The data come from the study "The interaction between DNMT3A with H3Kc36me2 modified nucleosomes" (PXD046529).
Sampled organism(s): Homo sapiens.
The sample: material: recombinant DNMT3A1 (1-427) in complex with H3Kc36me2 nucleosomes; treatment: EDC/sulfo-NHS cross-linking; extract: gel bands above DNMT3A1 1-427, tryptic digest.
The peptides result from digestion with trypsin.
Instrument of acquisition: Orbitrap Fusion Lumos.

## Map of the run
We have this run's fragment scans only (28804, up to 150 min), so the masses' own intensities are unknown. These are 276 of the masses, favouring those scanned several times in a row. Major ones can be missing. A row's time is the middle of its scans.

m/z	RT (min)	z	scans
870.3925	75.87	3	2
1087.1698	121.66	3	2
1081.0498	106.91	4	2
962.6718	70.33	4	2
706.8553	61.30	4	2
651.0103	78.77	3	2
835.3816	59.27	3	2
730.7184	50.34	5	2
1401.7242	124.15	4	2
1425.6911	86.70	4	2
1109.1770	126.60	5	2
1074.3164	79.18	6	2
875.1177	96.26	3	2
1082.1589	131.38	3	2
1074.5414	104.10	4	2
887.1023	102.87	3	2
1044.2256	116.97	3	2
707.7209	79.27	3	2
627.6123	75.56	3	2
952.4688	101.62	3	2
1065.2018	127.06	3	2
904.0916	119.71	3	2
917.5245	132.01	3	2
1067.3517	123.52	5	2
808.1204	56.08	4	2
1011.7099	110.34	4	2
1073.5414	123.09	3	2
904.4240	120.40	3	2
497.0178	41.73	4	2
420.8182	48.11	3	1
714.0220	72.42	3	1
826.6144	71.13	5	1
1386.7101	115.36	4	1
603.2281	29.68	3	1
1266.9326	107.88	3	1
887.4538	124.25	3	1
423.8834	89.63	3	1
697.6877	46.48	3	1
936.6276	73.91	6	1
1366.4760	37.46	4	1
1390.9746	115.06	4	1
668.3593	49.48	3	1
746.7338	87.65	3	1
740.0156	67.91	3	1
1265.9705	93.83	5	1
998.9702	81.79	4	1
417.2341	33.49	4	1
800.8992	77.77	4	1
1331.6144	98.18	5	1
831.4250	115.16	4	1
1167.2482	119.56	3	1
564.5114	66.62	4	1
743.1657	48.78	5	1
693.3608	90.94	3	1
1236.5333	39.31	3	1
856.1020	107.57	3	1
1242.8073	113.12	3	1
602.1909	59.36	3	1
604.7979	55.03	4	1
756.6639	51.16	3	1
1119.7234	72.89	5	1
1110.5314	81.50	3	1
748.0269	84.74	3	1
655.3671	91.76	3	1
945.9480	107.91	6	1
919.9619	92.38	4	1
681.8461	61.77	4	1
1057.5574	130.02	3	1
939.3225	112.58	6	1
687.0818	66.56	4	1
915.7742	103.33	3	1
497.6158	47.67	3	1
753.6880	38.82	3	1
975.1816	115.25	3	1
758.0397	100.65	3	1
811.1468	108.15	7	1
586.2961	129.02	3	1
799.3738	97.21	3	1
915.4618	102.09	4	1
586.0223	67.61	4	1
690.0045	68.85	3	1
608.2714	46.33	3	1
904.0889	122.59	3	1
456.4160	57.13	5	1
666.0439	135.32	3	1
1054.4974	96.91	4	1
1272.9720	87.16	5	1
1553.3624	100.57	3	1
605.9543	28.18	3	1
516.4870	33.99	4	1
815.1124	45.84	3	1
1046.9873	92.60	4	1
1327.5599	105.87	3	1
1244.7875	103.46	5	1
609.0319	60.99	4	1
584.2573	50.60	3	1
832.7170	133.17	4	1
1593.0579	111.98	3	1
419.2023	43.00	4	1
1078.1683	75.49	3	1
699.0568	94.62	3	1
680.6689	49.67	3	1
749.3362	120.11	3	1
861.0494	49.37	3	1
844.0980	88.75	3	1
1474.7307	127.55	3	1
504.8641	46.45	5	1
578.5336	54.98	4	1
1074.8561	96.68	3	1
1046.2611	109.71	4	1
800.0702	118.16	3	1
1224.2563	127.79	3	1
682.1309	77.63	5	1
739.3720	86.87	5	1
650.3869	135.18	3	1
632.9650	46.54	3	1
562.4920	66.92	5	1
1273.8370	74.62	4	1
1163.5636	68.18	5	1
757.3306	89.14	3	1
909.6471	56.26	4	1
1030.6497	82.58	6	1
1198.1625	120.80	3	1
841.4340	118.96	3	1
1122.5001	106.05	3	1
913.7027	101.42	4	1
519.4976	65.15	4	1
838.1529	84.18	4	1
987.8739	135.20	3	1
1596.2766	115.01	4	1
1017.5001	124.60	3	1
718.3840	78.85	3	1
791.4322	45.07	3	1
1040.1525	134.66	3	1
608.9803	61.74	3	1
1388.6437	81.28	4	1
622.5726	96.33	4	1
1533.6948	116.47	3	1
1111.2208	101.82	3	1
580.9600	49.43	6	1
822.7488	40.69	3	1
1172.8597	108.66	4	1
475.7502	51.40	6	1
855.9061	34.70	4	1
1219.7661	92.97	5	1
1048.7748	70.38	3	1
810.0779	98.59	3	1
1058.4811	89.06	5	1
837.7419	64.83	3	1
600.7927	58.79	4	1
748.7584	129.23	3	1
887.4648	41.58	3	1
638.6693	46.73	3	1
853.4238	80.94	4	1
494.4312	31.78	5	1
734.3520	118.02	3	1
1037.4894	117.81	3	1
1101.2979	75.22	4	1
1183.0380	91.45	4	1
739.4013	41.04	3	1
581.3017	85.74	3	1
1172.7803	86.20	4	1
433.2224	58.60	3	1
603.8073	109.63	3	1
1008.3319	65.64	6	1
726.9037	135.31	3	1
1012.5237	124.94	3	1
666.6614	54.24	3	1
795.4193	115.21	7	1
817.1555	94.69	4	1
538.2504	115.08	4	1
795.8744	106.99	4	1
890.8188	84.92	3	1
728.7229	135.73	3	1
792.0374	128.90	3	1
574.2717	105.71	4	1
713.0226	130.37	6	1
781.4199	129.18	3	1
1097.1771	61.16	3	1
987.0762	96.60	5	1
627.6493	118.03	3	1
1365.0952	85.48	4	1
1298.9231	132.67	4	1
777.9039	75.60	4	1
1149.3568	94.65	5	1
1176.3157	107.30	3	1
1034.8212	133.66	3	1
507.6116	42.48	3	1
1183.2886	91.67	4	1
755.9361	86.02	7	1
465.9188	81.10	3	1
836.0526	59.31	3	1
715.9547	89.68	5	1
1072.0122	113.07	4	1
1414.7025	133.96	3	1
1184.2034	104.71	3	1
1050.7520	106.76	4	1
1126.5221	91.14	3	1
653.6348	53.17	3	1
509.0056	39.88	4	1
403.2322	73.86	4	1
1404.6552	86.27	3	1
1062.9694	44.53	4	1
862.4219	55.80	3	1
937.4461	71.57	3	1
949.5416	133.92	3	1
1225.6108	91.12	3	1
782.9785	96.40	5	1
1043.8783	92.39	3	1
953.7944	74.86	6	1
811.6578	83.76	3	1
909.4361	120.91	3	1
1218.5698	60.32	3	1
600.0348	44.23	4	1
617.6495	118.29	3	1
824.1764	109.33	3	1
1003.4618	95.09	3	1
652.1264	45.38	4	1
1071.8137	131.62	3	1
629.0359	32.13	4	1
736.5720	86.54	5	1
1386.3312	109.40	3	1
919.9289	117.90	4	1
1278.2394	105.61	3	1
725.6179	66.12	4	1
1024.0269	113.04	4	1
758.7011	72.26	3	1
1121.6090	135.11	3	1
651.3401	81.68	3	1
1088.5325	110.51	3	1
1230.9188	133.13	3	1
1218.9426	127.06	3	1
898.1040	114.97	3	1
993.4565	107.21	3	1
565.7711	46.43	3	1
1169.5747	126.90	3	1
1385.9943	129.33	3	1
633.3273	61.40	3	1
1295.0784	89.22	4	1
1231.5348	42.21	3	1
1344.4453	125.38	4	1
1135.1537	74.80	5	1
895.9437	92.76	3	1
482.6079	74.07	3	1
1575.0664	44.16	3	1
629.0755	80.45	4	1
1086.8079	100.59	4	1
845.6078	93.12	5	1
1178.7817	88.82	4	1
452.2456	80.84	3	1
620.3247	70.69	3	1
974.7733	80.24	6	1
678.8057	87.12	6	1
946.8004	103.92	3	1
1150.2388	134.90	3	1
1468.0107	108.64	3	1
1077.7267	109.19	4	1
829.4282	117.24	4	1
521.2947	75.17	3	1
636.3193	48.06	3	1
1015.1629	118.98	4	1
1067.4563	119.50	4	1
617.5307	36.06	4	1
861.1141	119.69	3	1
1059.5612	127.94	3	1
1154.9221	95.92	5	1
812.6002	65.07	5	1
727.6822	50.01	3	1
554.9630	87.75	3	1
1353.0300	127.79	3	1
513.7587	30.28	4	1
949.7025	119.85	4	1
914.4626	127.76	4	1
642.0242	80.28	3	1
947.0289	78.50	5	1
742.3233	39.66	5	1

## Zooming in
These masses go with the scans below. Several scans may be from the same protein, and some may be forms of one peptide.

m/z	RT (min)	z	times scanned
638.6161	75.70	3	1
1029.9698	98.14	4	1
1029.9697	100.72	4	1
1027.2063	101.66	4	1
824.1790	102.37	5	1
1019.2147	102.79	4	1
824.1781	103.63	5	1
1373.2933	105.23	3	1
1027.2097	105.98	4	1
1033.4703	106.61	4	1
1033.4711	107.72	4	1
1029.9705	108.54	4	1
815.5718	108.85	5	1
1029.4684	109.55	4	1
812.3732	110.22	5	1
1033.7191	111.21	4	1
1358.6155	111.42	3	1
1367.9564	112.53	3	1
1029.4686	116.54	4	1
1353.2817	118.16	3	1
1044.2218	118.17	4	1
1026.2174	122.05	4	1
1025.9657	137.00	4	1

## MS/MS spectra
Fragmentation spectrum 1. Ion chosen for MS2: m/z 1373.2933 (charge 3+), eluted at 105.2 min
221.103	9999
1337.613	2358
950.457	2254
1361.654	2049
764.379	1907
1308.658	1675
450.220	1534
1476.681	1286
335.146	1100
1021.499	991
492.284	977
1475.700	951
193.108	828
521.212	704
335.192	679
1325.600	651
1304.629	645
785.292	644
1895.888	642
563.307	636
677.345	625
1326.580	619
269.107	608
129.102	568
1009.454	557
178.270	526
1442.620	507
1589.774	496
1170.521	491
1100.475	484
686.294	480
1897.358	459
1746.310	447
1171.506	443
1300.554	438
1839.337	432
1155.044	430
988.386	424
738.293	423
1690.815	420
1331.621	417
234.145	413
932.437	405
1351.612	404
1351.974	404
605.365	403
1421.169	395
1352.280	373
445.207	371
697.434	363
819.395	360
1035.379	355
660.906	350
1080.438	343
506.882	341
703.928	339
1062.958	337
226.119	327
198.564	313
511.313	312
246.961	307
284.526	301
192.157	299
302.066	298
Interpreted peaks:
129.102	y1-H2O
234.145	y2
269.107	b2
335.192	y3
450.220	y4
563.307	y5
677.345	y6
764.379	y7
785.292	b7
932.437	y8-H2O
950.457	y8
1021.499	y9
1035.379	b9
1304.629	y11
1351.612	prec-CH4SO^3
1361.654	y12
1476.681	y13
1589.774	y14
1690.815	y15
Peptide matches:
1. HMNADTDYSIAEAAFNK(ac)GETAM(ox)TIN(deam)GPWAWSNIDTSK selected as M+1, leaning, 80%
2. HMNADTDYSIAEAAFNK(ac)GETAM(ox)TINGPWAWSNIDTSK selected as M+2, doubtful, 10%

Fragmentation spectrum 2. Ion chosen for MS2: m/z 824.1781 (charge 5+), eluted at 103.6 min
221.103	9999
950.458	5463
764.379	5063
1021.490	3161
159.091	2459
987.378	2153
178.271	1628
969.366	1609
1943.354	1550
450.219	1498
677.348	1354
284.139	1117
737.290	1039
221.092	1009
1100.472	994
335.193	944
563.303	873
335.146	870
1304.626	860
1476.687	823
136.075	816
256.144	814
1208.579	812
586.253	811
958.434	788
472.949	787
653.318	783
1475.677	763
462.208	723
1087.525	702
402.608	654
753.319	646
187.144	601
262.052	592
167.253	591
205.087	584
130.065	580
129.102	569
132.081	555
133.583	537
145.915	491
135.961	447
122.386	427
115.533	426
Interpreted peaks:
129.102	y1-H2O
136.075	imm(Y)
159.091	imm(W)
221.103	b2-CH4SO
256.144	int. PW-CO
284.139	int. PW
335.146	b3-CH4SO
335.193	y3
450.219	y4
563.303	y5
677.348	y6
737.290	b7-CH4SO
764.379	y7
950.458	y8
987.378	b9-CH4SO
1021.490	y9
1304.626	y11
1475.677	y13
1476.687	y27^2
Peptide matches:
1. HM(ox)NADTDYSIAEAAFNK(ac)GETAMTINGPWAWSNIDTSK selected as M+1, tentative, 45%
2. HMNADTDYSIAEAAFNK(ac)GETAM(ox)TINGPWAWSNIDTSK selected as M+1, doubtful, 25%
3. (ac)-HM(ox)NADTDYSIAEAAFNKGETAMTINGPWAWSNIDTSK selected as M+1, doubtful, 10%
4. HM(ox)NADTDYSIAEAAFNK(ac)GETAMTIN(deam)GPWAWSNIDTSK, doubtful, 5%

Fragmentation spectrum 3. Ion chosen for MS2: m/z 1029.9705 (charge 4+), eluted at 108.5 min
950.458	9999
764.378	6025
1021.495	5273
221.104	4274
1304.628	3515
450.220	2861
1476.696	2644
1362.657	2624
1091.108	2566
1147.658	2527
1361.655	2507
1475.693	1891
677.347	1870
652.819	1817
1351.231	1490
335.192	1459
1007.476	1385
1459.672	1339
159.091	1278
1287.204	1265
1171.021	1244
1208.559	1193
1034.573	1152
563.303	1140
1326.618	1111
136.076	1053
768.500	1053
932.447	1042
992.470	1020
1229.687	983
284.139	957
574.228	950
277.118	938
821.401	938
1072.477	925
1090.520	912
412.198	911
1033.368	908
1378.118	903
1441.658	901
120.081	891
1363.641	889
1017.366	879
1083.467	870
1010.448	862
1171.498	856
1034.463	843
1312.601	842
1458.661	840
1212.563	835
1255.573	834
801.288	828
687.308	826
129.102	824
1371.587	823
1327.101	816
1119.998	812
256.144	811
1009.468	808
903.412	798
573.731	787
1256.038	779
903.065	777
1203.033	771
Interpreted peaks:
120.081	imm(F)
129.102	y1-H2O
136.076	imm(Y)
159.091	imm(W)
221.104	b2-CH4SO
256.144	int. PW-CO
284.139	int. PW
335.192	y3
412.198	int. GPWA
450.220	y4
563.303	y5
573.731	b10-H2O^2
574.228	b10-NH3^2
652.819	y11^2
677.347	y6
764.378	y7
801.288	b7
932.447	y8-H2O
950.458	y8
1021.495	y9
1033.368	b9-H2O
1171.498	b11-CH4SO
1304.628	y11
1361.655	y12
1362.657	y12 M+1
1371.587	b13-CH4SO
1458.661	y13-NH3
1459.672	y13-NH3 M+1
1475.693	y13
1476.696	y27^2
Peptide matches:
1. HM(ox)NADTDYSIAEAAFNK(ac)GETAMTINGPWAWSNIDTSK selected as M+1, fairly confident, 85%

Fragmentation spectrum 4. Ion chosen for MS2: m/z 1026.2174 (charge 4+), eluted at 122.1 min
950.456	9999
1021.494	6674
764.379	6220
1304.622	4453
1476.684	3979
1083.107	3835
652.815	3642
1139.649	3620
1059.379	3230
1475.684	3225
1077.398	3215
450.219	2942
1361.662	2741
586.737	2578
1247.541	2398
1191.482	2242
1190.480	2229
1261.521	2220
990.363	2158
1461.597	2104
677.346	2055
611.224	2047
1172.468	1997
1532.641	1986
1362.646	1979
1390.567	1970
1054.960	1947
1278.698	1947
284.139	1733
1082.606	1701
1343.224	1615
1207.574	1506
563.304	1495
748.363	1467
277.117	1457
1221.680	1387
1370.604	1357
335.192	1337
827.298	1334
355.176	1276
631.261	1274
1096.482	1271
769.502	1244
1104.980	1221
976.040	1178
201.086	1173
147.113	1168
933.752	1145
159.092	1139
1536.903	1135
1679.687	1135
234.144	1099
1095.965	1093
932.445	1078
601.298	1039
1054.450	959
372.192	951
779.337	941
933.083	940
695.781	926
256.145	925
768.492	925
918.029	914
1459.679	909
Interpreted peaks:
147.113	y1
159.092	y3-H2O^2
201.086	int. AE
234.144	y2
256.145	int. PW-CO
284.139	int. PW
335.192	y3
355.176	int. PWA
450.219	y4
563.304	y5
586.737	b10-H2O^2
611.224	b5
631.261	b11^2
652.815	y11^2
677.346	y6
695.781	b12^2
764.379	y7
827.298	b7
932.445	y8-H2O
950.456	y8
990.363	b8
1021.494	y9
1054.450	b19^2
1054.960	b19^2 M+1
1059.379	b9-H2O
1077.398	b9
1095.965	b20-H2O^2
1104.980	b20^2
1172.468	b10-H2O
1190.480	b10
1191.482	b10 M+1
1207.574	y10
1247.541	b23-H2O^2
1261.521	b11
1304.622	y11
1361.662	y12
1390.567	b12
1461.597	b13
1475.684	y13
1476.684	y13 M+1
1532.641	b14
1679.687	b15
Peptide matches:
1. (ac)-HMNADTDYSIAEAAFNKGETAMTINGPWAWSNIDTSK selected as M+2, confident, 99%

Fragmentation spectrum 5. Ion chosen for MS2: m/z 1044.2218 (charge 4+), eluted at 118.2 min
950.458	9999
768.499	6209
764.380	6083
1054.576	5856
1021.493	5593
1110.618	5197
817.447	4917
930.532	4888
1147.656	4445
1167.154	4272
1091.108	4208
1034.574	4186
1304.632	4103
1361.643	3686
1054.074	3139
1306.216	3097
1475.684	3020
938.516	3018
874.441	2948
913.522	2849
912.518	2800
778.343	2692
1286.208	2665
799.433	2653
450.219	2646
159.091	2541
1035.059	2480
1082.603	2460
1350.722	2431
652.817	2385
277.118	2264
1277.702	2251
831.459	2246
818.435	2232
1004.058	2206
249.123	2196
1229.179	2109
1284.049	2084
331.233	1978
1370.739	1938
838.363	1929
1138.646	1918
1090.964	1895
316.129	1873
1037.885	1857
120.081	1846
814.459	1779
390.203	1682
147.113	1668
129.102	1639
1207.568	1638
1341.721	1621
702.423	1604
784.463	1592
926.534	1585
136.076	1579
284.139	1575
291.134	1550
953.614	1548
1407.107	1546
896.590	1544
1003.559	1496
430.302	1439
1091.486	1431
Interpreted peaks:
120.081	imm(F)
129.102	y1-H2O
136.076	imm(Y)
147.113	y1
159.091	y3-H2O^2
450.219	y4
652.817	y11^2
764.380	y7
950.458	y8
1021.493	y9
1207.568	y10
1304.632	y11
1361.643	y12
1407.107	b25^2
1475.684	y13
Peptide matches:
1. HM(ox)NADTDYSIAEAAFNK(succ)GETAMTINGPWAWSNIDTSK, doubtful, 20%
2. HMNADTDYSIAEAAFNK(succ)GETAM(ox)TINGPWAWSNIDTSK, doubtful, 15%

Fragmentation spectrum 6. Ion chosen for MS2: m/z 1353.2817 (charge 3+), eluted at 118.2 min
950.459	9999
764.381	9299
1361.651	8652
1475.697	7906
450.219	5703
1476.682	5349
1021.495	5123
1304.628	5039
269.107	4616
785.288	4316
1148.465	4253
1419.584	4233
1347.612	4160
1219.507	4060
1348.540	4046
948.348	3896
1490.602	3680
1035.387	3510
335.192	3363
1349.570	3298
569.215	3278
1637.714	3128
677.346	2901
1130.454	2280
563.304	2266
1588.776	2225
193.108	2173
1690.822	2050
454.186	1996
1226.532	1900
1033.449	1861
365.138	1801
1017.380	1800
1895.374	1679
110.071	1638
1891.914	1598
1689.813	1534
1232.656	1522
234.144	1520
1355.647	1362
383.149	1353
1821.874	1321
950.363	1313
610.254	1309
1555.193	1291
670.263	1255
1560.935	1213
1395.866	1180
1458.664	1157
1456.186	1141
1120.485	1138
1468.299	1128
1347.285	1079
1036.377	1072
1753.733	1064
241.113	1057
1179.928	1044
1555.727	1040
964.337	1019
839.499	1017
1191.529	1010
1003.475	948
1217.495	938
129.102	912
Interpreted peaks:
110.071	imm(H)
129.102	y1-H2O
234.144	y2
241.113	a2
269.107	b2
335.192	y3
365.138	b3-H2O
383.149	b3
450.219	y4
454.186	b4
563.304	y5
569.215	b5
610.254	b11^2
670.263	b6
677.346	y6
764.381	y7
785.288	b7
948.348	b8
950.459	y8
1003.475	y9-H2O
1017.380	b9-H2O
1021.495	y9
1033.449	b19^2
1035.387	b9
1130.454	b10-H2O
1148.465	b10
1219.507	b11
1226.532	b23-H2O^2
1304.628	y11
1347.285	prec-H2O^3
1347.612	prec-NH3^3
1348.540	b12
1355.647	y25^2
1361.651	y12
1419.584	b13
1458.664	y13-NH3
1475.697	y13
1490.602	b14
1555.727	y29^2
1588.776	y14
1689.813	y15
1690.822	y15 M+1
1891.914	y17
1895.374	y35^2
Peptide matches:
1. HMNADTDYSIAEAAFNKGETAMTINGPWAWSNIDTSK, confident, 99%

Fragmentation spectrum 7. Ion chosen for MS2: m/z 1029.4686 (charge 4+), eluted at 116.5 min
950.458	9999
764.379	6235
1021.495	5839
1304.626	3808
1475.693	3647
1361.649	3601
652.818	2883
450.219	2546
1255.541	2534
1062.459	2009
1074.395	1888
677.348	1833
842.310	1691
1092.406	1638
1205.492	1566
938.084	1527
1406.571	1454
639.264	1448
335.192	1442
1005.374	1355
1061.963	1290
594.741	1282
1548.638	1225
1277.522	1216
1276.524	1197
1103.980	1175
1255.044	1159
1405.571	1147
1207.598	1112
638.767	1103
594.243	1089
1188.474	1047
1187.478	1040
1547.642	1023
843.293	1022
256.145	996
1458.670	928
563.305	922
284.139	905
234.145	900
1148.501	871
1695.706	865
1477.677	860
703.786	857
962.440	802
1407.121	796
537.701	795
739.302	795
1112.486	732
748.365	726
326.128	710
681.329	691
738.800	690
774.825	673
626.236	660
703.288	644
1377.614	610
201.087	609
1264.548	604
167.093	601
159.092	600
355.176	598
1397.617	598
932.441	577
Interpreted peaks:
167.093	a1
201.087	int. AE
234.145	y2
256.145	int. PW-CO
284.139	int. PW
326.128	b2
335.192	y3
355.176	int. PWA
450.219	y4
537.701	b9-H2O^2
563.305	y5
594.243	b10-H2O^2
594.741	b10-NH3^2
626.236	b5
638.767	b11^2
639.264	b11^2 M+1
652.818	y11^2
677.348	y6
681.329	y12^2
703.288	b12^2
703.786	b12^2 M+1
738.800	b13^2
739.302	b13^2 M+1
764.379	y7
842.310	b7
932.441	y8-H2O
950.458	y8
1005.374	b8
1021.495	y9
1061.963	b19^2
1062.459	b19^2 M+1
1074.395	b9-H2O
1092.406	b9
1103.980	b20-NH3^2
1112.486	b20^2
1187.478	b10-H2O
1188.474	b10-NH3
1205.492	b10
1255.044	b23-H2O^2
1255.541	b23-NH3^2
1276.524	b11
1277.522	b11 M+1
1304.626	y11
1361.649	y12
1377.614	b25^2
1397.617	b26-NH3^2
1405.571	b12
1406.571	b12 M+1
1458.670	y13-NH3
1475.693	y13
1547.642	b14
1548.638	b14 M+1
Peptide matches:
1. H(cam)MNADTDYSIAEAAFNKGETAMTINGPWAWSNIDTSK, tentative, 50%
2. HM(cam)NADTDYSIAEAAFNKGETAMTINGPWAWSNIDTSK, doubtful, 20%

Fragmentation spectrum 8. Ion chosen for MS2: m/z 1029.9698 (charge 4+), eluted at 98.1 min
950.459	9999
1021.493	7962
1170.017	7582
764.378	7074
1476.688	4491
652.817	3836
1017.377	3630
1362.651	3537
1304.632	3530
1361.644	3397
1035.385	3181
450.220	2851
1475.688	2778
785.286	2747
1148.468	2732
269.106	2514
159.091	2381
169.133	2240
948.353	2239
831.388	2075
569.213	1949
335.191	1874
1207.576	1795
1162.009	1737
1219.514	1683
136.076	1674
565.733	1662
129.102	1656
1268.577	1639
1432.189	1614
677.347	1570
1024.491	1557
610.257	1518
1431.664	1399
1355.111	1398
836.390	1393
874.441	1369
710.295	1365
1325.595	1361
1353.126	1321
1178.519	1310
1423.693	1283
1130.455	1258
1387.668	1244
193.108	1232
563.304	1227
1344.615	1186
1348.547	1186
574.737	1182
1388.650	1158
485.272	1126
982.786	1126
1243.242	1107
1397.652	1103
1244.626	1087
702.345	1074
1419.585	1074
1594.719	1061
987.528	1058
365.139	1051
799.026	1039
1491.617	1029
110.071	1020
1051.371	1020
Interpreted peaks:
110.071	imm(H)
129.102	y1-H2O
136.076	imm(Y)
269.106	b2
335.191	y3
365.139	b3-H2O
450.220	y4
563.304	y5
565.733	b10-H2O^2
569.213	b5
574.737	b10^2
610.257	b11^2
652.817	y11^2
677.347	y6
710.295	b13^2
764.378	y7
785.286	b7
948.353	b8
950.459	y8
1017.377	b9-H2O
1021.493	y9
1035.385	b9
1130.455	b10-H2O
1148.468	b10
1207.576	y10
1219.514	b11
1304.632	y11
1344.615	y12-NH3
1348.547	b12
1361.644	y12
1362.651	y12 M+1
1419.585	b13
1475.688	y13
1476.688	y13 M+1
Peptide matches:
1. HMNADTDYSIAEAAFNK(ac)GETAM(ox)TINGPWAWSNIDTSK selected as M+1, fairly confident, 90%
2. HMNADTDYSIAEAAFNK(ac)GETAM(ox)TIN(deam)GPWAWSNIDTSK, doubtful, 5%

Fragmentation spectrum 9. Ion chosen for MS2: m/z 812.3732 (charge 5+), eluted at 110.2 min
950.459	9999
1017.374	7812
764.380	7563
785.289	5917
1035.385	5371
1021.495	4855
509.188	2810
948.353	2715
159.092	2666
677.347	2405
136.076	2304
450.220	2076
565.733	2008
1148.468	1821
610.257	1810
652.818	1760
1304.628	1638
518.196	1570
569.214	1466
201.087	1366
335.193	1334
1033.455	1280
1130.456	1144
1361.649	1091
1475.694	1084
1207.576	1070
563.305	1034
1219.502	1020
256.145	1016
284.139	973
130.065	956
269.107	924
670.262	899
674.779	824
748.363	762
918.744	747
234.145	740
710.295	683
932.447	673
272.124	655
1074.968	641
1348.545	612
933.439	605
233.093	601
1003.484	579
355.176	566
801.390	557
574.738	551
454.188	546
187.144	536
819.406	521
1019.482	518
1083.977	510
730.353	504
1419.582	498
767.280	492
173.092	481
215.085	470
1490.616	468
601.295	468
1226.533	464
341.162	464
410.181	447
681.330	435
The same neutral mass as scan 6, in a different charge state, but 8 min earlier. Recurring here: scan 6's y5, y6, y7, y8, y9, y11, y12 and y13.
Interpreted peaks:
136.076	imm(Y)
173.092	int. TA
201.087	int. AE
234.145	y2
256.145	int. PW-CO
269.107	b2
272.124	int. AEA
284.139	int. PW
335.193	y3
341.162	int. GPW
355.176	int. PWA
450.220	y4
454.188	b4
509.188	b9-H2O^2
518.196	b9^2
563.305	y5
565.733	b10-H2O^2
569.214	b5
574.738	b10^2
610.257	b11^2
652.818	y11^2
670.262	b6
674.779	b12^2
677.347	y6
681.330	y12^2
710.295	b13^2
764.380	y7
767.280	b7-H2O
785.289	b7
918.744	b26^3
932.447	y8-H2O
933.439	y8-NH3
948.353	b8
950.459	y8
1003.484	y9-H2O
1017.374	b9-H2O
1021.495	y9
1033.455	b19^2
1035.385	b9
1074.968	b20-H2O^2
1083.977	b20^2
1130.456	b10-H2O
1148.468	b10
1207.576	y10
1219.502	b11
1226.533	b23-H2O^2
1304.628	y11
1348.545	b12
1361.649	y12
1419.582	b13
1475.694	y13
1490.616	b14
Peptide matches:
1. HMNADTDYSIAEAAFNKGETAMTINGPWAWSNIDTSK, confident, 99%

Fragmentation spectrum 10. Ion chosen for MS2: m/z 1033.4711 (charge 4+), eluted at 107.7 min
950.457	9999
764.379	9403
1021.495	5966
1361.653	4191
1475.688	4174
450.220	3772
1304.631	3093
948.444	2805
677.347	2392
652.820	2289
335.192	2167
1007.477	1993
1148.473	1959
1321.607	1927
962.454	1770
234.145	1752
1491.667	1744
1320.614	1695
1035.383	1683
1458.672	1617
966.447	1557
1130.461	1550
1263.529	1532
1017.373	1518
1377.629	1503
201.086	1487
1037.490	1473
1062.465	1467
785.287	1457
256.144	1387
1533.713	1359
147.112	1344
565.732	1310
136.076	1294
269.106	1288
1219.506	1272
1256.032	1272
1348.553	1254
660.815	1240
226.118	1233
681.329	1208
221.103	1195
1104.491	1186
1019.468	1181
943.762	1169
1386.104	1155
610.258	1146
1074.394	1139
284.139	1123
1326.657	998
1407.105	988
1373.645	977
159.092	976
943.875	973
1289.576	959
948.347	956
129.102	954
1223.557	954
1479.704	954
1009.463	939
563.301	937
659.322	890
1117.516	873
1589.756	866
Interpreted peaks:
129.102	y1-H2O
136.076	imm(Y)
147.112	y1
159.092	y3-H2O^2
201.086	int. AE
234.145	y2
256.144	int. PW-CO
269.106	b2
284.139	int. PW
335.192	y3
450.220	y4
563.301	y5
565.732	b10-H2O^2
610.258	b11^2
652.820	y11^2
677.347	y6
681.329	y12^2
764.379	y7
785.287	b7
948.347	b8
950.457	y8
966.447	y35^4
1017.373	b9-H2O
1021.495	y9
1035.383	b9
1130.461	b10-H2O
1148.473	b10
1219.506	b11
1263.529	b23-NH3^2
1304.631	y11
1348.553	b12
1361.653	y12
1377.629	prec^3
1458.672	y13-NH3
1475.688	y13
Peptide matches:
1. HMNADTDYSIAEAAFNK(cam)GETAM(ox)TINGPWAWSNIDTSK, tentative, 45%
2. HMNADTDYSIAEAAFNKGE(cam)TAM(ox)TINGPWAWSNIDTSK, doubtful, 15%

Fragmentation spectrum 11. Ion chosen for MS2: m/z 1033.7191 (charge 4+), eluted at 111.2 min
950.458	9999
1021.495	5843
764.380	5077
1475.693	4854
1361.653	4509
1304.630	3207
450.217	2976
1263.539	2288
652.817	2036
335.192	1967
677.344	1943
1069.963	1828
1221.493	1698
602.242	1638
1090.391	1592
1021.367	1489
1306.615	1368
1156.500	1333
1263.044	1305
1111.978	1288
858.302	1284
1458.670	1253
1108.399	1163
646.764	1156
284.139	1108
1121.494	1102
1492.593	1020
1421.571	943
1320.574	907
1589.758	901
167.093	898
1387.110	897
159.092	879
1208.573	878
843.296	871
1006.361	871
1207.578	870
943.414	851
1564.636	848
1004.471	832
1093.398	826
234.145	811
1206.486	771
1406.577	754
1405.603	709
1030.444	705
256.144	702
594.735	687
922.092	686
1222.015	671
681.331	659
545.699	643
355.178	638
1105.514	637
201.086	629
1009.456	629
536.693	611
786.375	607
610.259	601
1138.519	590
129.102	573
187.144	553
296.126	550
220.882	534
Interpreted peaks: none made
Peptide matches: unknown

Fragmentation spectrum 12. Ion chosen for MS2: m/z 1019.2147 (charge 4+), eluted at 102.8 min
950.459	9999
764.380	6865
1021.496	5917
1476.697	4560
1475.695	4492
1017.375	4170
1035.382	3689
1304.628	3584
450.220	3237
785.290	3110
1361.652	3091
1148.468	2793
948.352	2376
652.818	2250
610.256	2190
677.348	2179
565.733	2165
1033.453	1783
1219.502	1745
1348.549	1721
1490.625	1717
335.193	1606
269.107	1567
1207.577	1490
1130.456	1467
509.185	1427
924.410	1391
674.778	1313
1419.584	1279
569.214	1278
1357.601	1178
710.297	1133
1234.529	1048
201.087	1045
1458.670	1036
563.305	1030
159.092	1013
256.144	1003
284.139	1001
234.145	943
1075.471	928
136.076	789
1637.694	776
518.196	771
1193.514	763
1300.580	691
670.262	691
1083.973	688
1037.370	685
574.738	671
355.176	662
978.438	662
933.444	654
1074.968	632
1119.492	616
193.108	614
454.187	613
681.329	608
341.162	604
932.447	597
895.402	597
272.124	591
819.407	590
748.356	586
Relative to scan 9, this peptide measures about 16.00 Da heavier. Recurring here: scan 9's y8, y9, y10, y11, y11^2, y12, y12^2 and y13.
Interpreted peaks:
136.076	imm(Y)
201.087	int. AE
234.145	y2
256.144	int. PW-CO
269.107	b2
272.124	int. AEA
284.139	int. PW
335.193	y3
341.162	int. GPW
355.176	int. PWA
450.220	y4
454.187	b4
509.185	b9-H2O^2
518.196	b9^2
563.305	y5
565.733	b10-H2O^2
569.214	b5
574.738	b10^2
610.256	b11^2
652.818	y11^2
670.262	b6
674.778	b12^2
677.348	y6
681.329	y12^2
710.297	b13^2
764.380	y7
785.290	b7
932.447	y8-H2O
933.444	y8-H2O M+1
948.352	b8
950.459	y8
1017.375	b9-H2O
1021.496	y9
1033.453	b19^2
1035.382	b9
1074.968	b20-H2O^2
1075.471	b20-NH3^2
1083.973	b20^2
1119.492	b21^2
1130.456	b10-H2O
1148.468	b10
1207.577	y10
1219.502	b11
1234.529	b23-H2O^2
1304.628	y11
1348.549	b12
1361.652	y12
1419.584	b13
1458.670	y13-NH3
1475.695	y13
1476.697	y13 M+1
1490.625	b14
1637.694	b15
Peptide matches:
1. HMNADTDYSIAEAAFNKGETAM(ox)TINGPWAWSNIDTSK, confident, 99%

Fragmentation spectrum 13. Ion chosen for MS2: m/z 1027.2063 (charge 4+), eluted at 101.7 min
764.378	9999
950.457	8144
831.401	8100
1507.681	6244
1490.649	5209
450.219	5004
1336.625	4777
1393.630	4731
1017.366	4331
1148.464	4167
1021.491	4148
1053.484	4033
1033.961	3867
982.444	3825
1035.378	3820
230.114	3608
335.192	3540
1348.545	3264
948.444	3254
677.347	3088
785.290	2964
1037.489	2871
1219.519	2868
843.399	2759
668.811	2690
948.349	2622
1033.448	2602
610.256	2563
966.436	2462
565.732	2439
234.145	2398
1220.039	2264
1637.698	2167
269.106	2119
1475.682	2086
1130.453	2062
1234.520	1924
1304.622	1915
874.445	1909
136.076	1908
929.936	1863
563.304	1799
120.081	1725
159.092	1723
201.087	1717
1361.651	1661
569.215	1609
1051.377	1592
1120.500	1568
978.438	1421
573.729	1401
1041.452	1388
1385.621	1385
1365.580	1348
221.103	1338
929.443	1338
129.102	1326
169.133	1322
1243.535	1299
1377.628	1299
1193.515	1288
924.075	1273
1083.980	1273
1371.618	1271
Interpreted peaks:
120.081	imm(F)
129.102	y1-H2O
136.076	imm(Y)
159.092	y3-H2O^2
201.087	int. AE
234.145	y2
269.106	b2
335.192	y3
450.219	y4
563.304	y5
565.732	b10-H2O^2
569.215	b5
610.256	b11^2
668.811	y11^2
677.347	y6
764.378	y7
785.290	b7
924.075	b26^3
948.349	b8
982.444	y8
1017.366	b9-H2O
1033.448	b19^2
1035.378	b9
1053.484	y9
1083.980	b20^2
1130.453	b10-H2O
1148.464	b10
1219.519	b11
1234.520	b23-H2O^2
1243.535	b23^2
1336.625	y11
1348.545	b12
1385.621	b26^2
1393.630	y12
1507.681	y13
1637.698	b15
Peptide matches:
1. HMNADTDYSIAEAAFNKGETAM(ox)TINGPWAW(diox)SNIDTSK, tentative, 45%
2. HMNADTDYSIAEAAFNKGETAM(ox)TINGPW(diox)AWSNIDTSK, tentative, 40%

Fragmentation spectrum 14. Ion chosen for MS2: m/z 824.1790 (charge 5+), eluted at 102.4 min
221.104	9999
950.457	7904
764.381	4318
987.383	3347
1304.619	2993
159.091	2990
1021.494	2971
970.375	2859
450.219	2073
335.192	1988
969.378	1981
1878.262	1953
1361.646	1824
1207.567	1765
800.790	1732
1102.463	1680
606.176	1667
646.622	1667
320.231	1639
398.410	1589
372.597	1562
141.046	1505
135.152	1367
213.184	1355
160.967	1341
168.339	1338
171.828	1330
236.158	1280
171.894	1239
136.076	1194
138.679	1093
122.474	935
Interpreted peaks:
136.076	imm(Y)
159.091	imm(W)
221.104	b2-CH4SO
335.192	y3
450.219	y4
764.381	y7
950.457	y8
987.383	b9-CH4SO
1021.494	y9
1207.567	y10
1304.619	y11
1361.646	y12
Peptide matches:
1. HM(ox)NADTDYSIAEAAFNK(ac)GETAMTINGPWAWSNIDTSK selected as M+1, tentative, 40%
2. HMNADTDYSIAEAAFNK(ac)GETAM(ox)TINGPWAWSNIDTSK selected as M+1, doubtful, 30%
3. (ac)-HM(ox)NADTDYSIAEAAFNKGETAMTINGPWAWSNIDTSK selected as M+1, doubtful, 10%
4. HM(ox)NADTDYSIAEAAFNK(ac)GETAMTIN(deam)GPWAWSNIDTSK, doubtful, 5%

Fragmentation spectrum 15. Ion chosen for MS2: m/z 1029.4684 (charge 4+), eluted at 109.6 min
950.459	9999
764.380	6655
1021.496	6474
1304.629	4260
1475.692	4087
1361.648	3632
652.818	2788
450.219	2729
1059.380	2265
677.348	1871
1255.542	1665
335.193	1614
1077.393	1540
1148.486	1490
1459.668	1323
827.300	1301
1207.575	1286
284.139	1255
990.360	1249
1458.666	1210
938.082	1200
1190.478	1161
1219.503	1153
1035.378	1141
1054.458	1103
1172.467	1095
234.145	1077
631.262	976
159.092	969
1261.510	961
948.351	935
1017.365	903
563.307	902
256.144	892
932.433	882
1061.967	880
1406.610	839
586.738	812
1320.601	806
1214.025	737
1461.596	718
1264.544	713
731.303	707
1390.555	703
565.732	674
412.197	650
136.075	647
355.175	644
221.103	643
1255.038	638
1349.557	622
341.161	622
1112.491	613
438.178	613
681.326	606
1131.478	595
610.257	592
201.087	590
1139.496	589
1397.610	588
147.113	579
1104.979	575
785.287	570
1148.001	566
Interpreted peaks:
136.075	imm(Y)
147.113	y1
201.087	int. AE
234.145	y2
256.144	int. PW-CO
284.139	int. PW
335.193	y3
341.161	int. GPW
355.175	int. PWA
412.197	int. GPWA
450.219	y4
563.307	y5
565.732	b10-H2O^2
610.257	b11^2
652.818	y11^2
677.348	y6
681.326	y12^2
764.380	y7
785.287	b7
948.351	b8
950.459	y8
1017.365	b9-H2O
1021.496	y9
1035.378	b9
1061.967	b19^2
1112.491	b20^2
1139.496	b21-NH3^2
1148.001	b21^2
1207.575	y10
1219.503	b11
1255.038	b23-H2O^2
1255.542	b23-NH3^2
1304.629	y11
1320.601	b24^2
1361.648	y12
1397.610	b26-NH3^2
1458.666	y13-NH3
1459.668	y13-NH3 M+1
1475.692	y13
Peptide matches:
1. HMNADTDYSIAEAAFNK(cam)GETAMTINGPWAWSNIDTSK, doubtful, 35%
2. HMNADTDYSIAE(cam)AAFNKGETAMTINGPWAWSNIDTSK, doubtful, 20%
3. HMNADTDYSIAEAAFNKGE(cam)TAMTINGPWAWSNIDTSK, doubtful, 15%

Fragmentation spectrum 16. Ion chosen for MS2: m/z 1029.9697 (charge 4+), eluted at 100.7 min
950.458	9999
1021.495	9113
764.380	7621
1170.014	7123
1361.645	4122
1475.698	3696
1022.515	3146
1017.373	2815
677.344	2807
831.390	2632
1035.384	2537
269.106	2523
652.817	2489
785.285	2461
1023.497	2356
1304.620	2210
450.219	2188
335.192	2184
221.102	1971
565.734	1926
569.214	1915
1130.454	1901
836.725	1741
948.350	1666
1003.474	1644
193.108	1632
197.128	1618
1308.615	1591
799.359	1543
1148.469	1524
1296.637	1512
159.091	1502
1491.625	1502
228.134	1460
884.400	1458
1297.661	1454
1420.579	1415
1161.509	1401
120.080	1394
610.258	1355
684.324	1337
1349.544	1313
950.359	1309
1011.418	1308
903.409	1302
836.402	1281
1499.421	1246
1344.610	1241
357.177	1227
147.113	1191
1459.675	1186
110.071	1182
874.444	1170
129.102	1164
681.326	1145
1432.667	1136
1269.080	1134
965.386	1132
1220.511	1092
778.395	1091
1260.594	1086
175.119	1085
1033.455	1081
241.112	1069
Interpreted peaks:
110.071	imm(H)
120.080	imm(F)
129.102	y1-H2O
147.113	y1
159.091	imm(W)
228.134	int. K(ac)G
241.112	a2
269.106	b2
335.192	y3
357.177	int. K(ac)GE
450.219	y4
565.734	b10-H2O^2
569.214	b5
610.258	b11^2
652.817	y11^2
677.344	y6
681.326	y12^2
764.380	y7
785.285	b7
836.402	y15-H2O^2
948.350	b8
950.458	y8
1003.474	y9-H2O
1017.373	b9-H2O
1021.495	y9
1035.384	b9
1130.454	b10-H2O
1148.469	b10
1304.620	y11
1344.610	y12-NH3
1361.645	y12
1475.698	y13
Peptide matches:
1. HMNADTDYSIAEAAFNK(ac)GETAM(ox)TINGPWAWSNIDTSK selected as M+1, fairly confident, 85%

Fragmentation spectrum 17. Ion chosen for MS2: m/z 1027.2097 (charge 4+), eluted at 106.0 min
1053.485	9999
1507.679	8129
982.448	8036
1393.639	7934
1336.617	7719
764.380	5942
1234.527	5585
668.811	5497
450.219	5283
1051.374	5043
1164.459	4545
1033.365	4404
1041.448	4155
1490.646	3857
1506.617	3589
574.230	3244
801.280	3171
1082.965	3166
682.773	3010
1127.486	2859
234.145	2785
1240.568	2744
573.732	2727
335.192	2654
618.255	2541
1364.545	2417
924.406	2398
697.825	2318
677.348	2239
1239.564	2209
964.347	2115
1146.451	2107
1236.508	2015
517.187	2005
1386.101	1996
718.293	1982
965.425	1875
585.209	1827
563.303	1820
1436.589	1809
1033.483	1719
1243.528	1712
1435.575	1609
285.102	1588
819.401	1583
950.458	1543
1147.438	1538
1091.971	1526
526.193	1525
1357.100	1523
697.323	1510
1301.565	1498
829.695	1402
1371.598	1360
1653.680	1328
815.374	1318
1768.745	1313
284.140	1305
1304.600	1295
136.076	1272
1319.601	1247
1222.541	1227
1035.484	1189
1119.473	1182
Against scan 12, the neutral mass is about 31.98 Da heavier. Shared peaks include scan 12's y2, y3, y4, y5, y6 and y7. Moved by the same mass, divided by the ion's charge: that scan's y8 to 982.448, y9 to 1053.485, y10 to 1239.564, y11 to 1336.617, y11^2 to 668.811.
Interpreted peaks:
136.076	imm(Y)
234.145	y2
284.140	int. PW
285.102	b2
335.192	y3
450.219	y4
517.187	b9-H2O^2
526.193	b9^2
563.303	y5
573.732	b10-H2O^2
574.230	b10-H2O^2 M+1
585.209	b5
618.255	b11^2
668.811	y11^2
677.348	y6
682.773	b12^2
697.323	y12^2
697.825	y12^2 M+1
718.293	b13^2
764.380	y7
801.280	b7
964.347	b8
965.425	y8-NH3
982.448	y8
1033.365	b9-H2O
1035.484	y9-H2O
1041.448	b19^2
1051.374	b9
1053.485	y9
1082.965	b20-H2O^2
1091.971	b20^2
1127.486	b21^2
1146.451	b10-H2O
1147.438	b10-NH3
1164.459	b10
1222.541	y10-NH3
1234.527	b23-H2O^2
1239.564	y10
1240.568	y10 M+1
1243.528	b23^2
1319.601	y11-NH3
1336.617	y11
1357.100	b25^2
1364.545	b12
1393.639	y12
1435.575	b13
1436.589	b13 M+1
1490.646	y13-NH3
1506.617	b14
1507.679	y13
1653.680	b15
Peptide matches:
1. HM(ox)NADTDYSIAEAAFNKGETAMTINGPWAW(diox)SNIDTSK, fairly confident, 85%

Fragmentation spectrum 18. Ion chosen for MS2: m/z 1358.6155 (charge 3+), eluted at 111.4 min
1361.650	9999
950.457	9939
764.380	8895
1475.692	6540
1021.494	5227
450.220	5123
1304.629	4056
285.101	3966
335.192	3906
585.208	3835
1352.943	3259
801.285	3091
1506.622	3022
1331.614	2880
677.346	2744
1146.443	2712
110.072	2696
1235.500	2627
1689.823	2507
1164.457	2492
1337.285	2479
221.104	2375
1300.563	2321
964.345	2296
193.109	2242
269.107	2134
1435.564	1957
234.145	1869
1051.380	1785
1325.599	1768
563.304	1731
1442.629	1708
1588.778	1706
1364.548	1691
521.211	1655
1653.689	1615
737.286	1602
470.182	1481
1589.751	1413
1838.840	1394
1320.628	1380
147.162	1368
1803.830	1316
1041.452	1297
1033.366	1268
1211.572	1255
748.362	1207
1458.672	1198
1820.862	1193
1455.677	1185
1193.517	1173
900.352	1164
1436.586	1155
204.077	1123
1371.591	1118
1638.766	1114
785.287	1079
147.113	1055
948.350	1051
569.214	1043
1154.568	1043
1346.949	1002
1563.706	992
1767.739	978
Same neutral mass as scan 12, in a different charge state, but 9 min later. A modification may sit on another residue here, which would move the fragments between the two sites. The peaks in common include scan 12's y5, y6, y7, y8, y9, y11, y12 and y13.
Interpreted peaks:
110.072	imm(H)
147.113	y1
221.104	b2-CH4SO
234.145	y2
285.101	b2
335.192	y3
450.220	y4
470.182	b4
521.211	b5-CH4SO
563.304	y5
585.208	b5
677.346	y6
737.286	b7-CH4SO
764.380	y7
801.285	b7
900.352	b8-CH4SO
950.457	y8
964.345	b8
1021.494	y9
1033.366	b9-H2O
1041.452	b19^2
1051.380	b9
1146.443	b10-H2O
1164.457	b10
1235.500	b11
1304.629	y11
1337.285	prec-CH4SO^3
1352.943	prec-NH3^3
1361.650	y12
1364.548	b12
1455.677	y27^2
1458.672	y13-NH3
1475.692	y13
1506.622	b14
1588.778	y14
1653.689	b15
1689.823	y15
1767.739	b16
1803.830	y16-NH3
1820.862	y16
Peptide matches:
1. HM(ox)NADTDYSIAEAAFNKGETAMTINGPWAWSNIDTSK, confident, 98%

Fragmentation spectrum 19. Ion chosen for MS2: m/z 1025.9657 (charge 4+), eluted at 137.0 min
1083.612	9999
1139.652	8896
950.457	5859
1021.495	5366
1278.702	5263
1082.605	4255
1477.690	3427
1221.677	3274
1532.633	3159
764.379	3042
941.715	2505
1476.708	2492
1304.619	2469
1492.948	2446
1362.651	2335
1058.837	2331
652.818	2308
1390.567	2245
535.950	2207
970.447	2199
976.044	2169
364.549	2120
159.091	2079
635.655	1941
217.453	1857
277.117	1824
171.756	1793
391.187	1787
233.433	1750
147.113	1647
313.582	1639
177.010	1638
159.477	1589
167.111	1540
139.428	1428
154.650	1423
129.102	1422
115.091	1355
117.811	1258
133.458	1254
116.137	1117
Interpreted peaks:
129.102	y1-H2O
147.113	y1
159.091	imm(W)
652.818	y11^2
764.379	y7
950.457	y8
1021.495	y9
1304.619	y11
1390.567	b12
1532.633	b14
Peptide matches:
1. (ac)-HMNADTDYSIAEAAFNKGETAMTINGPWAWSNIDTSK selected as M+1, tentative, 45%
2. HMNADTDYSIAEAAFNK(ac)GETAMTINGPWAWSNIDTSK selected as M+1, doubtful, 5%
3. HMNADTDYSIAEAAFNK(ac)GETAMTIN(deam)GPWAWSNIDTSK, doubtful, 5%

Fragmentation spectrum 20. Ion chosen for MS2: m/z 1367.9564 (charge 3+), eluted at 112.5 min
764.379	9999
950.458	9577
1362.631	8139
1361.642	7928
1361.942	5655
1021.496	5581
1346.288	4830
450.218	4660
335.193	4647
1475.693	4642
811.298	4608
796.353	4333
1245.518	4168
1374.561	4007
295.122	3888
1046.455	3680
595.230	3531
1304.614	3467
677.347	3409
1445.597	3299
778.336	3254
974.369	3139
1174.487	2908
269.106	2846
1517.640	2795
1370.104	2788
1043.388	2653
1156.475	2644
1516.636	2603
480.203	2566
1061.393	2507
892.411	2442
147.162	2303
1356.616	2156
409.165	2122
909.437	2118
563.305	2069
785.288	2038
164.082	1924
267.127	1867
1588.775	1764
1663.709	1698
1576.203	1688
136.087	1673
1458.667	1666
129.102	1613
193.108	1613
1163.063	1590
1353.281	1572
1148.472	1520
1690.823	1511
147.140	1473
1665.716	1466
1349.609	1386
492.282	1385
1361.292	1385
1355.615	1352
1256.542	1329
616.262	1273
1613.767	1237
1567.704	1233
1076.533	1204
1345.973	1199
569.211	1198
Interpreted peaks:
129.102	y1-H2O
269.106	b2
335.193	y3
450.218	y4
563.305	y5
569.211	b5
677.347	y6
764.379	y7
785.288	b7
950.458	y8
1021.496	y9
1148.472	b10
1256.542	b23^2
1361.292	prec-H2O^3
1361.642	y12
1370.104	b25^2
1458.667	y13-NH3
1475.693	y13
1588.775	y14
Peptide matches:
1. HMNADTDYSIAEAAFNK(ac)GETAMTINGPWAWSNIDTSK selected as M+2, fairly confident, 90%

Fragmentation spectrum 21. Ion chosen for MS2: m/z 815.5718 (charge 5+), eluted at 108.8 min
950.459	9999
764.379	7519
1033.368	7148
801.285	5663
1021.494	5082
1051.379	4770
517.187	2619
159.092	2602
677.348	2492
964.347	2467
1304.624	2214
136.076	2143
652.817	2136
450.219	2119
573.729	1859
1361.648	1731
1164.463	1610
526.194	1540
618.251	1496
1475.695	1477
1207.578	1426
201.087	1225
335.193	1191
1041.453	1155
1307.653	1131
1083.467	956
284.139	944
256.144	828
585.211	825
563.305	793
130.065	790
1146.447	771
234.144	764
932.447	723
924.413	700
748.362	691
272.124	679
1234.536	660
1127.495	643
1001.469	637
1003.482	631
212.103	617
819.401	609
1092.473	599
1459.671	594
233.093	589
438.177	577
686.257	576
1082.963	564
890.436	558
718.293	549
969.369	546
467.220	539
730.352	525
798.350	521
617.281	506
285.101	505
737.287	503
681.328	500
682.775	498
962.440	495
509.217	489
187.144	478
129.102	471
Same neutral mass as scan 18, at another charge, but 3 min earlier. Recurring here: scan 18's y5, y6, y7, y8, y9, y11, y12 and y13.
Interpreted peaks:
129.102	y1-H2O
136.076	imm(Y)
201.087	int. AE
234.144	y2
256.144	int. PW-CO
272.124	int. AEA
284.139	int. PW
285.101	b2
335.193	y3
450.219	y4
467.220	y8-NH3^2
517.187	b9-H2O^2
526.194	b9^2
563.305	y5
573.729	b10-H2O^2
585.211	b5
618.251	b11^2
652.817	y11^2
677.348	y6
681.328	y12^2
682.775	b12^2
686.257	b6
718.293	b13^2
737.287	b7-CH4SO
764.379	y7
801.285	b7
932.447	y8-H2O
950.459	y8
964.347	b8
1003.482	y9-H2O
1021.494	y9
1033.368	b9-H2O
1041.453	b19^2
1051.379	b9
1082.963	b20-H2O^2
1083.467	b20-NH3^2
1127.495	b21^2
1146.447	b10-H2O
1164.463	b10
1207.578	y10
1234.536	b23-H2O^2
1304.624	y11
1361.648	y12
1475.695	y13
Peptide matches:
1. HM(ox)NADTDYSIAEAAFNKGETAMTINGPWAWSNIDTSK, confident, 98%

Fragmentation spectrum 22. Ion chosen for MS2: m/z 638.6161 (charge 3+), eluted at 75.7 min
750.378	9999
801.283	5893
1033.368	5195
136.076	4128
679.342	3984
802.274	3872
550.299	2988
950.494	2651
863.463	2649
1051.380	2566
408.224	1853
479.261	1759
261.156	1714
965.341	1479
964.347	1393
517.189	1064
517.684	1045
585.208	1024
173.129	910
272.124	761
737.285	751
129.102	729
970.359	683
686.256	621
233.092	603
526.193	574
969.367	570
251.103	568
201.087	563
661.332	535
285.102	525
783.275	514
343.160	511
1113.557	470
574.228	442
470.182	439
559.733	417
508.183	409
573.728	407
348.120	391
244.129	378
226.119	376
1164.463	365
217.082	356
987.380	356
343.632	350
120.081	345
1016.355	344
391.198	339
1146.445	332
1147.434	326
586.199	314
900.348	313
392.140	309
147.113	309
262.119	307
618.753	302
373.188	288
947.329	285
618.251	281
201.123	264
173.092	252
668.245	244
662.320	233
Compared with scan 21, the neutral mass is about 2160.00 Da lighter. Recurring here: scan 21's b5, b6, b7, b8, b9, b9^2, b10 and b11^2.
Interpreted peaks:
120.081	imm(F)
129.102	y1-H2O
136.076	imm(Y)
147.113	y1
173.092	int. AE-CO
173.129	int. SI-CO
201.087	int. AE
201.123	int. SI
217.082	int. DT
233.092	int. YS-H2O
244.129	y2-NH3
251.103	int. YS
261.156	y2
262.119	int. FN
272.124	int. AEA
285.102	b2
343.160	int. AEAA
343.632	b6^2
391.198	y3-NH3
392.140	b7-H2O^2
408.224	y3
470.182	b4
479.261	y4
517.189	b9-H2O^2
517.684	b9-NH3^2
526.193	b9^2
550.299	y5
573.728	b10-H2O^2
574.228	b10-H2O^2 M+1
585.208	b5
618.251	b11^2
618.753	b11^2 M+1
661.332	y6-H2O
662.320	y6-NH3
668.245	b6-H2O
679.342	y6
686.256	b6
737.285	b7-CH4SO
750.378	y7
783.275	b7-H2O
801.283	b7
863.463	y8
900.348	b8-CH4SO
950.494	y9
964.347	b8
965.341	b8 M+1
987.380	b9-CH4SO
1033.368	b9-H2O
1051.380	b9
1113.557	y10
1146.445	b10-H2O
1147.434	b10-NH3
1164.463	b10
Peptide matches:
1. HM(ox)NADTDYSIAEAAFNK, confident, 98%

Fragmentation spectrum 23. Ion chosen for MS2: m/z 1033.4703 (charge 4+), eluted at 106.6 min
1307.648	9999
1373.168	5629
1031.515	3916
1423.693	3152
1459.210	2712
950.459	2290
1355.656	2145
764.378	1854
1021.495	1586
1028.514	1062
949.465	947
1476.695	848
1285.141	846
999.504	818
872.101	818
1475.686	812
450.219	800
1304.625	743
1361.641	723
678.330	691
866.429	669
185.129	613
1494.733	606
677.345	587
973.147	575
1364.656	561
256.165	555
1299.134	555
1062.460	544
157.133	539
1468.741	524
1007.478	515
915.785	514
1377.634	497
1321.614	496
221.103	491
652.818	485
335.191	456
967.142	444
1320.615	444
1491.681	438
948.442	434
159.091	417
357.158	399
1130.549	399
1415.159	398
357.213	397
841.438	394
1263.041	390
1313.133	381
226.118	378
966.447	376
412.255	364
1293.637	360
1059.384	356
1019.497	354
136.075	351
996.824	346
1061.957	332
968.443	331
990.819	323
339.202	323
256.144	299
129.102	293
Interpreted peaks:
129.102	y1-H2O
136.075	imm(Y)
159.091	imm(W)
335.191	y3
450.219	y4
652.818	y11^2
677.345	y6
764.378	y7
950.459	y8
1021.495	y9
1061.957	b19^2
1062.460	b19^2 M+1
1263.041	b23-H2O^2
1304.625	y11
1361.641	y12
1475.686	y13
1476.695	y13 M+1
Peptide matches:
1. (cam)-HMNADTDYSIAEAAFNKGETAM(ox)TINGPWAWSNIDTSK, doubtful, 30%

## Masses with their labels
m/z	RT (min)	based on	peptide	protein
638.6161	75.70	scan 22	HM(ox)NADTDYSIAEAAFNK	malE
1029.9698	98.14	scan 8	HMNADTDYSIAEAAFNK(ac)GETAM(ox)TINGPWAWSNIDTSK selected as M+1	malE
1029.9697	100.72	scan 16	HMNADTDYSIAEAAFNK(ac)GETAM(ox)TINGPWAWSNIDTSK selected as M+1	malE
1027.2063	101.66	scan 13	HMNADTDYSIAEAAFNKGETAM(ox)TINGPWAW(diox)SNIDTSK (site uncertain)	malE
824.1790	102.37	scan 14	HM(ox)NADTDYSIAEAAFNK(ac)GETAMTINGPWAWSNIDTSK selected as M+1 (modification uncertain)	malE
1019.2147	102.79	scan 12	HMNADTDYSIAEAAFNKGETAM(ox)TINGPWAWSNIDTSK	malE
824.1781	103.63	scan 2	HM(ox)NADTDYSIAEAAFNK(ac)GETAMTINGPWAWSNIDTSK selected as M+1 (modification uncertain)	malE
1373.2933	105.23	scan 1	HMNADTDYSIAEAAFNK(ac)GETAM(ox)TIN(deam)GPWAWSNIDTSK selected as M+1 (uncertain)	malE
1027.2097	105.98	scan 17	HM(ox)NADTDYSIAEAAFNKGETAMTINGPWAW(diox)SNIDTSK	malE
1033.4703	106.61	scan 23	(cam)-HMNADTDYSIAEAAFNKGETAM(ox)TINGPWAWSNIDTSK (only a guess)	malE, if the peptide is right
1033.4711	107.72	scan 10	HMNADTDYSIAEAAFNK(cam)GETAM(ox)TINGPWAWSNIDTSK (only a guess)	malE, if the peptide is right
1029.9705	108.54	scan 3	HM(ox)NADTDYSIAEAAFNK(ac)GETAMTINGPWAWSNIDTSK selected as M+1	malE
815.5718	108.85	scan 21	HM(ox)NADTDYSIAEAAFNKGETAMTINGPWAWSNIDTSK	malE
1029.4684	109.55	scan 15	HMNADTDYSIAEAAFNK(cam)GETAMTINGPWAWSNIDTSK (only a guess)	malE, if the peptide is right
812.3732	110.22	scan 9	HMNADTDYSIAEAAFNKGETAMTINGPWAWSNIDTSK	malE
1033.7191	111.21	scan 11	unassigned	-
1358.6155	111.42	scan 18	HM(ox)NADTDYSIAEAAFNKGETAMTINGPWAWSNIDTSK	malE
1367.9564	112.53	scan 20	HMNADTDYSIAEAAFNK(ac)GETAMTINGPWAWSNIDTSK selected as M+2	malE
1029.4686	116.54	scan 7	H(cam)MNADTDYSIAEAAFNKGETAMTINGPWAWSNIDTSK (only a guess)	malE, if the peptide is right
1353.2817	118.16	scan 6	HMNADTDYSIAEAAFNKGETAMTINGPWAWSNIDTSK	malE
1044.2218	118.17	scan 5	HM(ox)NADTDYSIAEAAFNK(succ)GETAMTINGPWAWSNIDTSK (only a guess)	malE, if the peptide is right
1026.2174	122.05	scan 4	(ac)-HMNADTDYSIAEAAFNKGETAMTINGPWAWSNIDTSK selected as M+2	malE
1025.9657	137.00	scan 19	(ac)-HMNADTDYSIAEAAFNKGETAMTINGPWAWSNIDTSK selected as M+1 (only a guess)	malE, if the peptide is right

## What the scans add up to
- Scans 1, 2, 3, 4, 6, 8, 9, 12, 13, 14, 16, 17, 18, 20, 21 and 22: 2 peptides of Maltose/maltodextrin-binding periplasmic protein (malE, P0AEX9, Escherichia coli). These scans cover residues 229-265 of its 396 residues. Scans 5, 7, 10, 15, 19 and 23 may belong here too.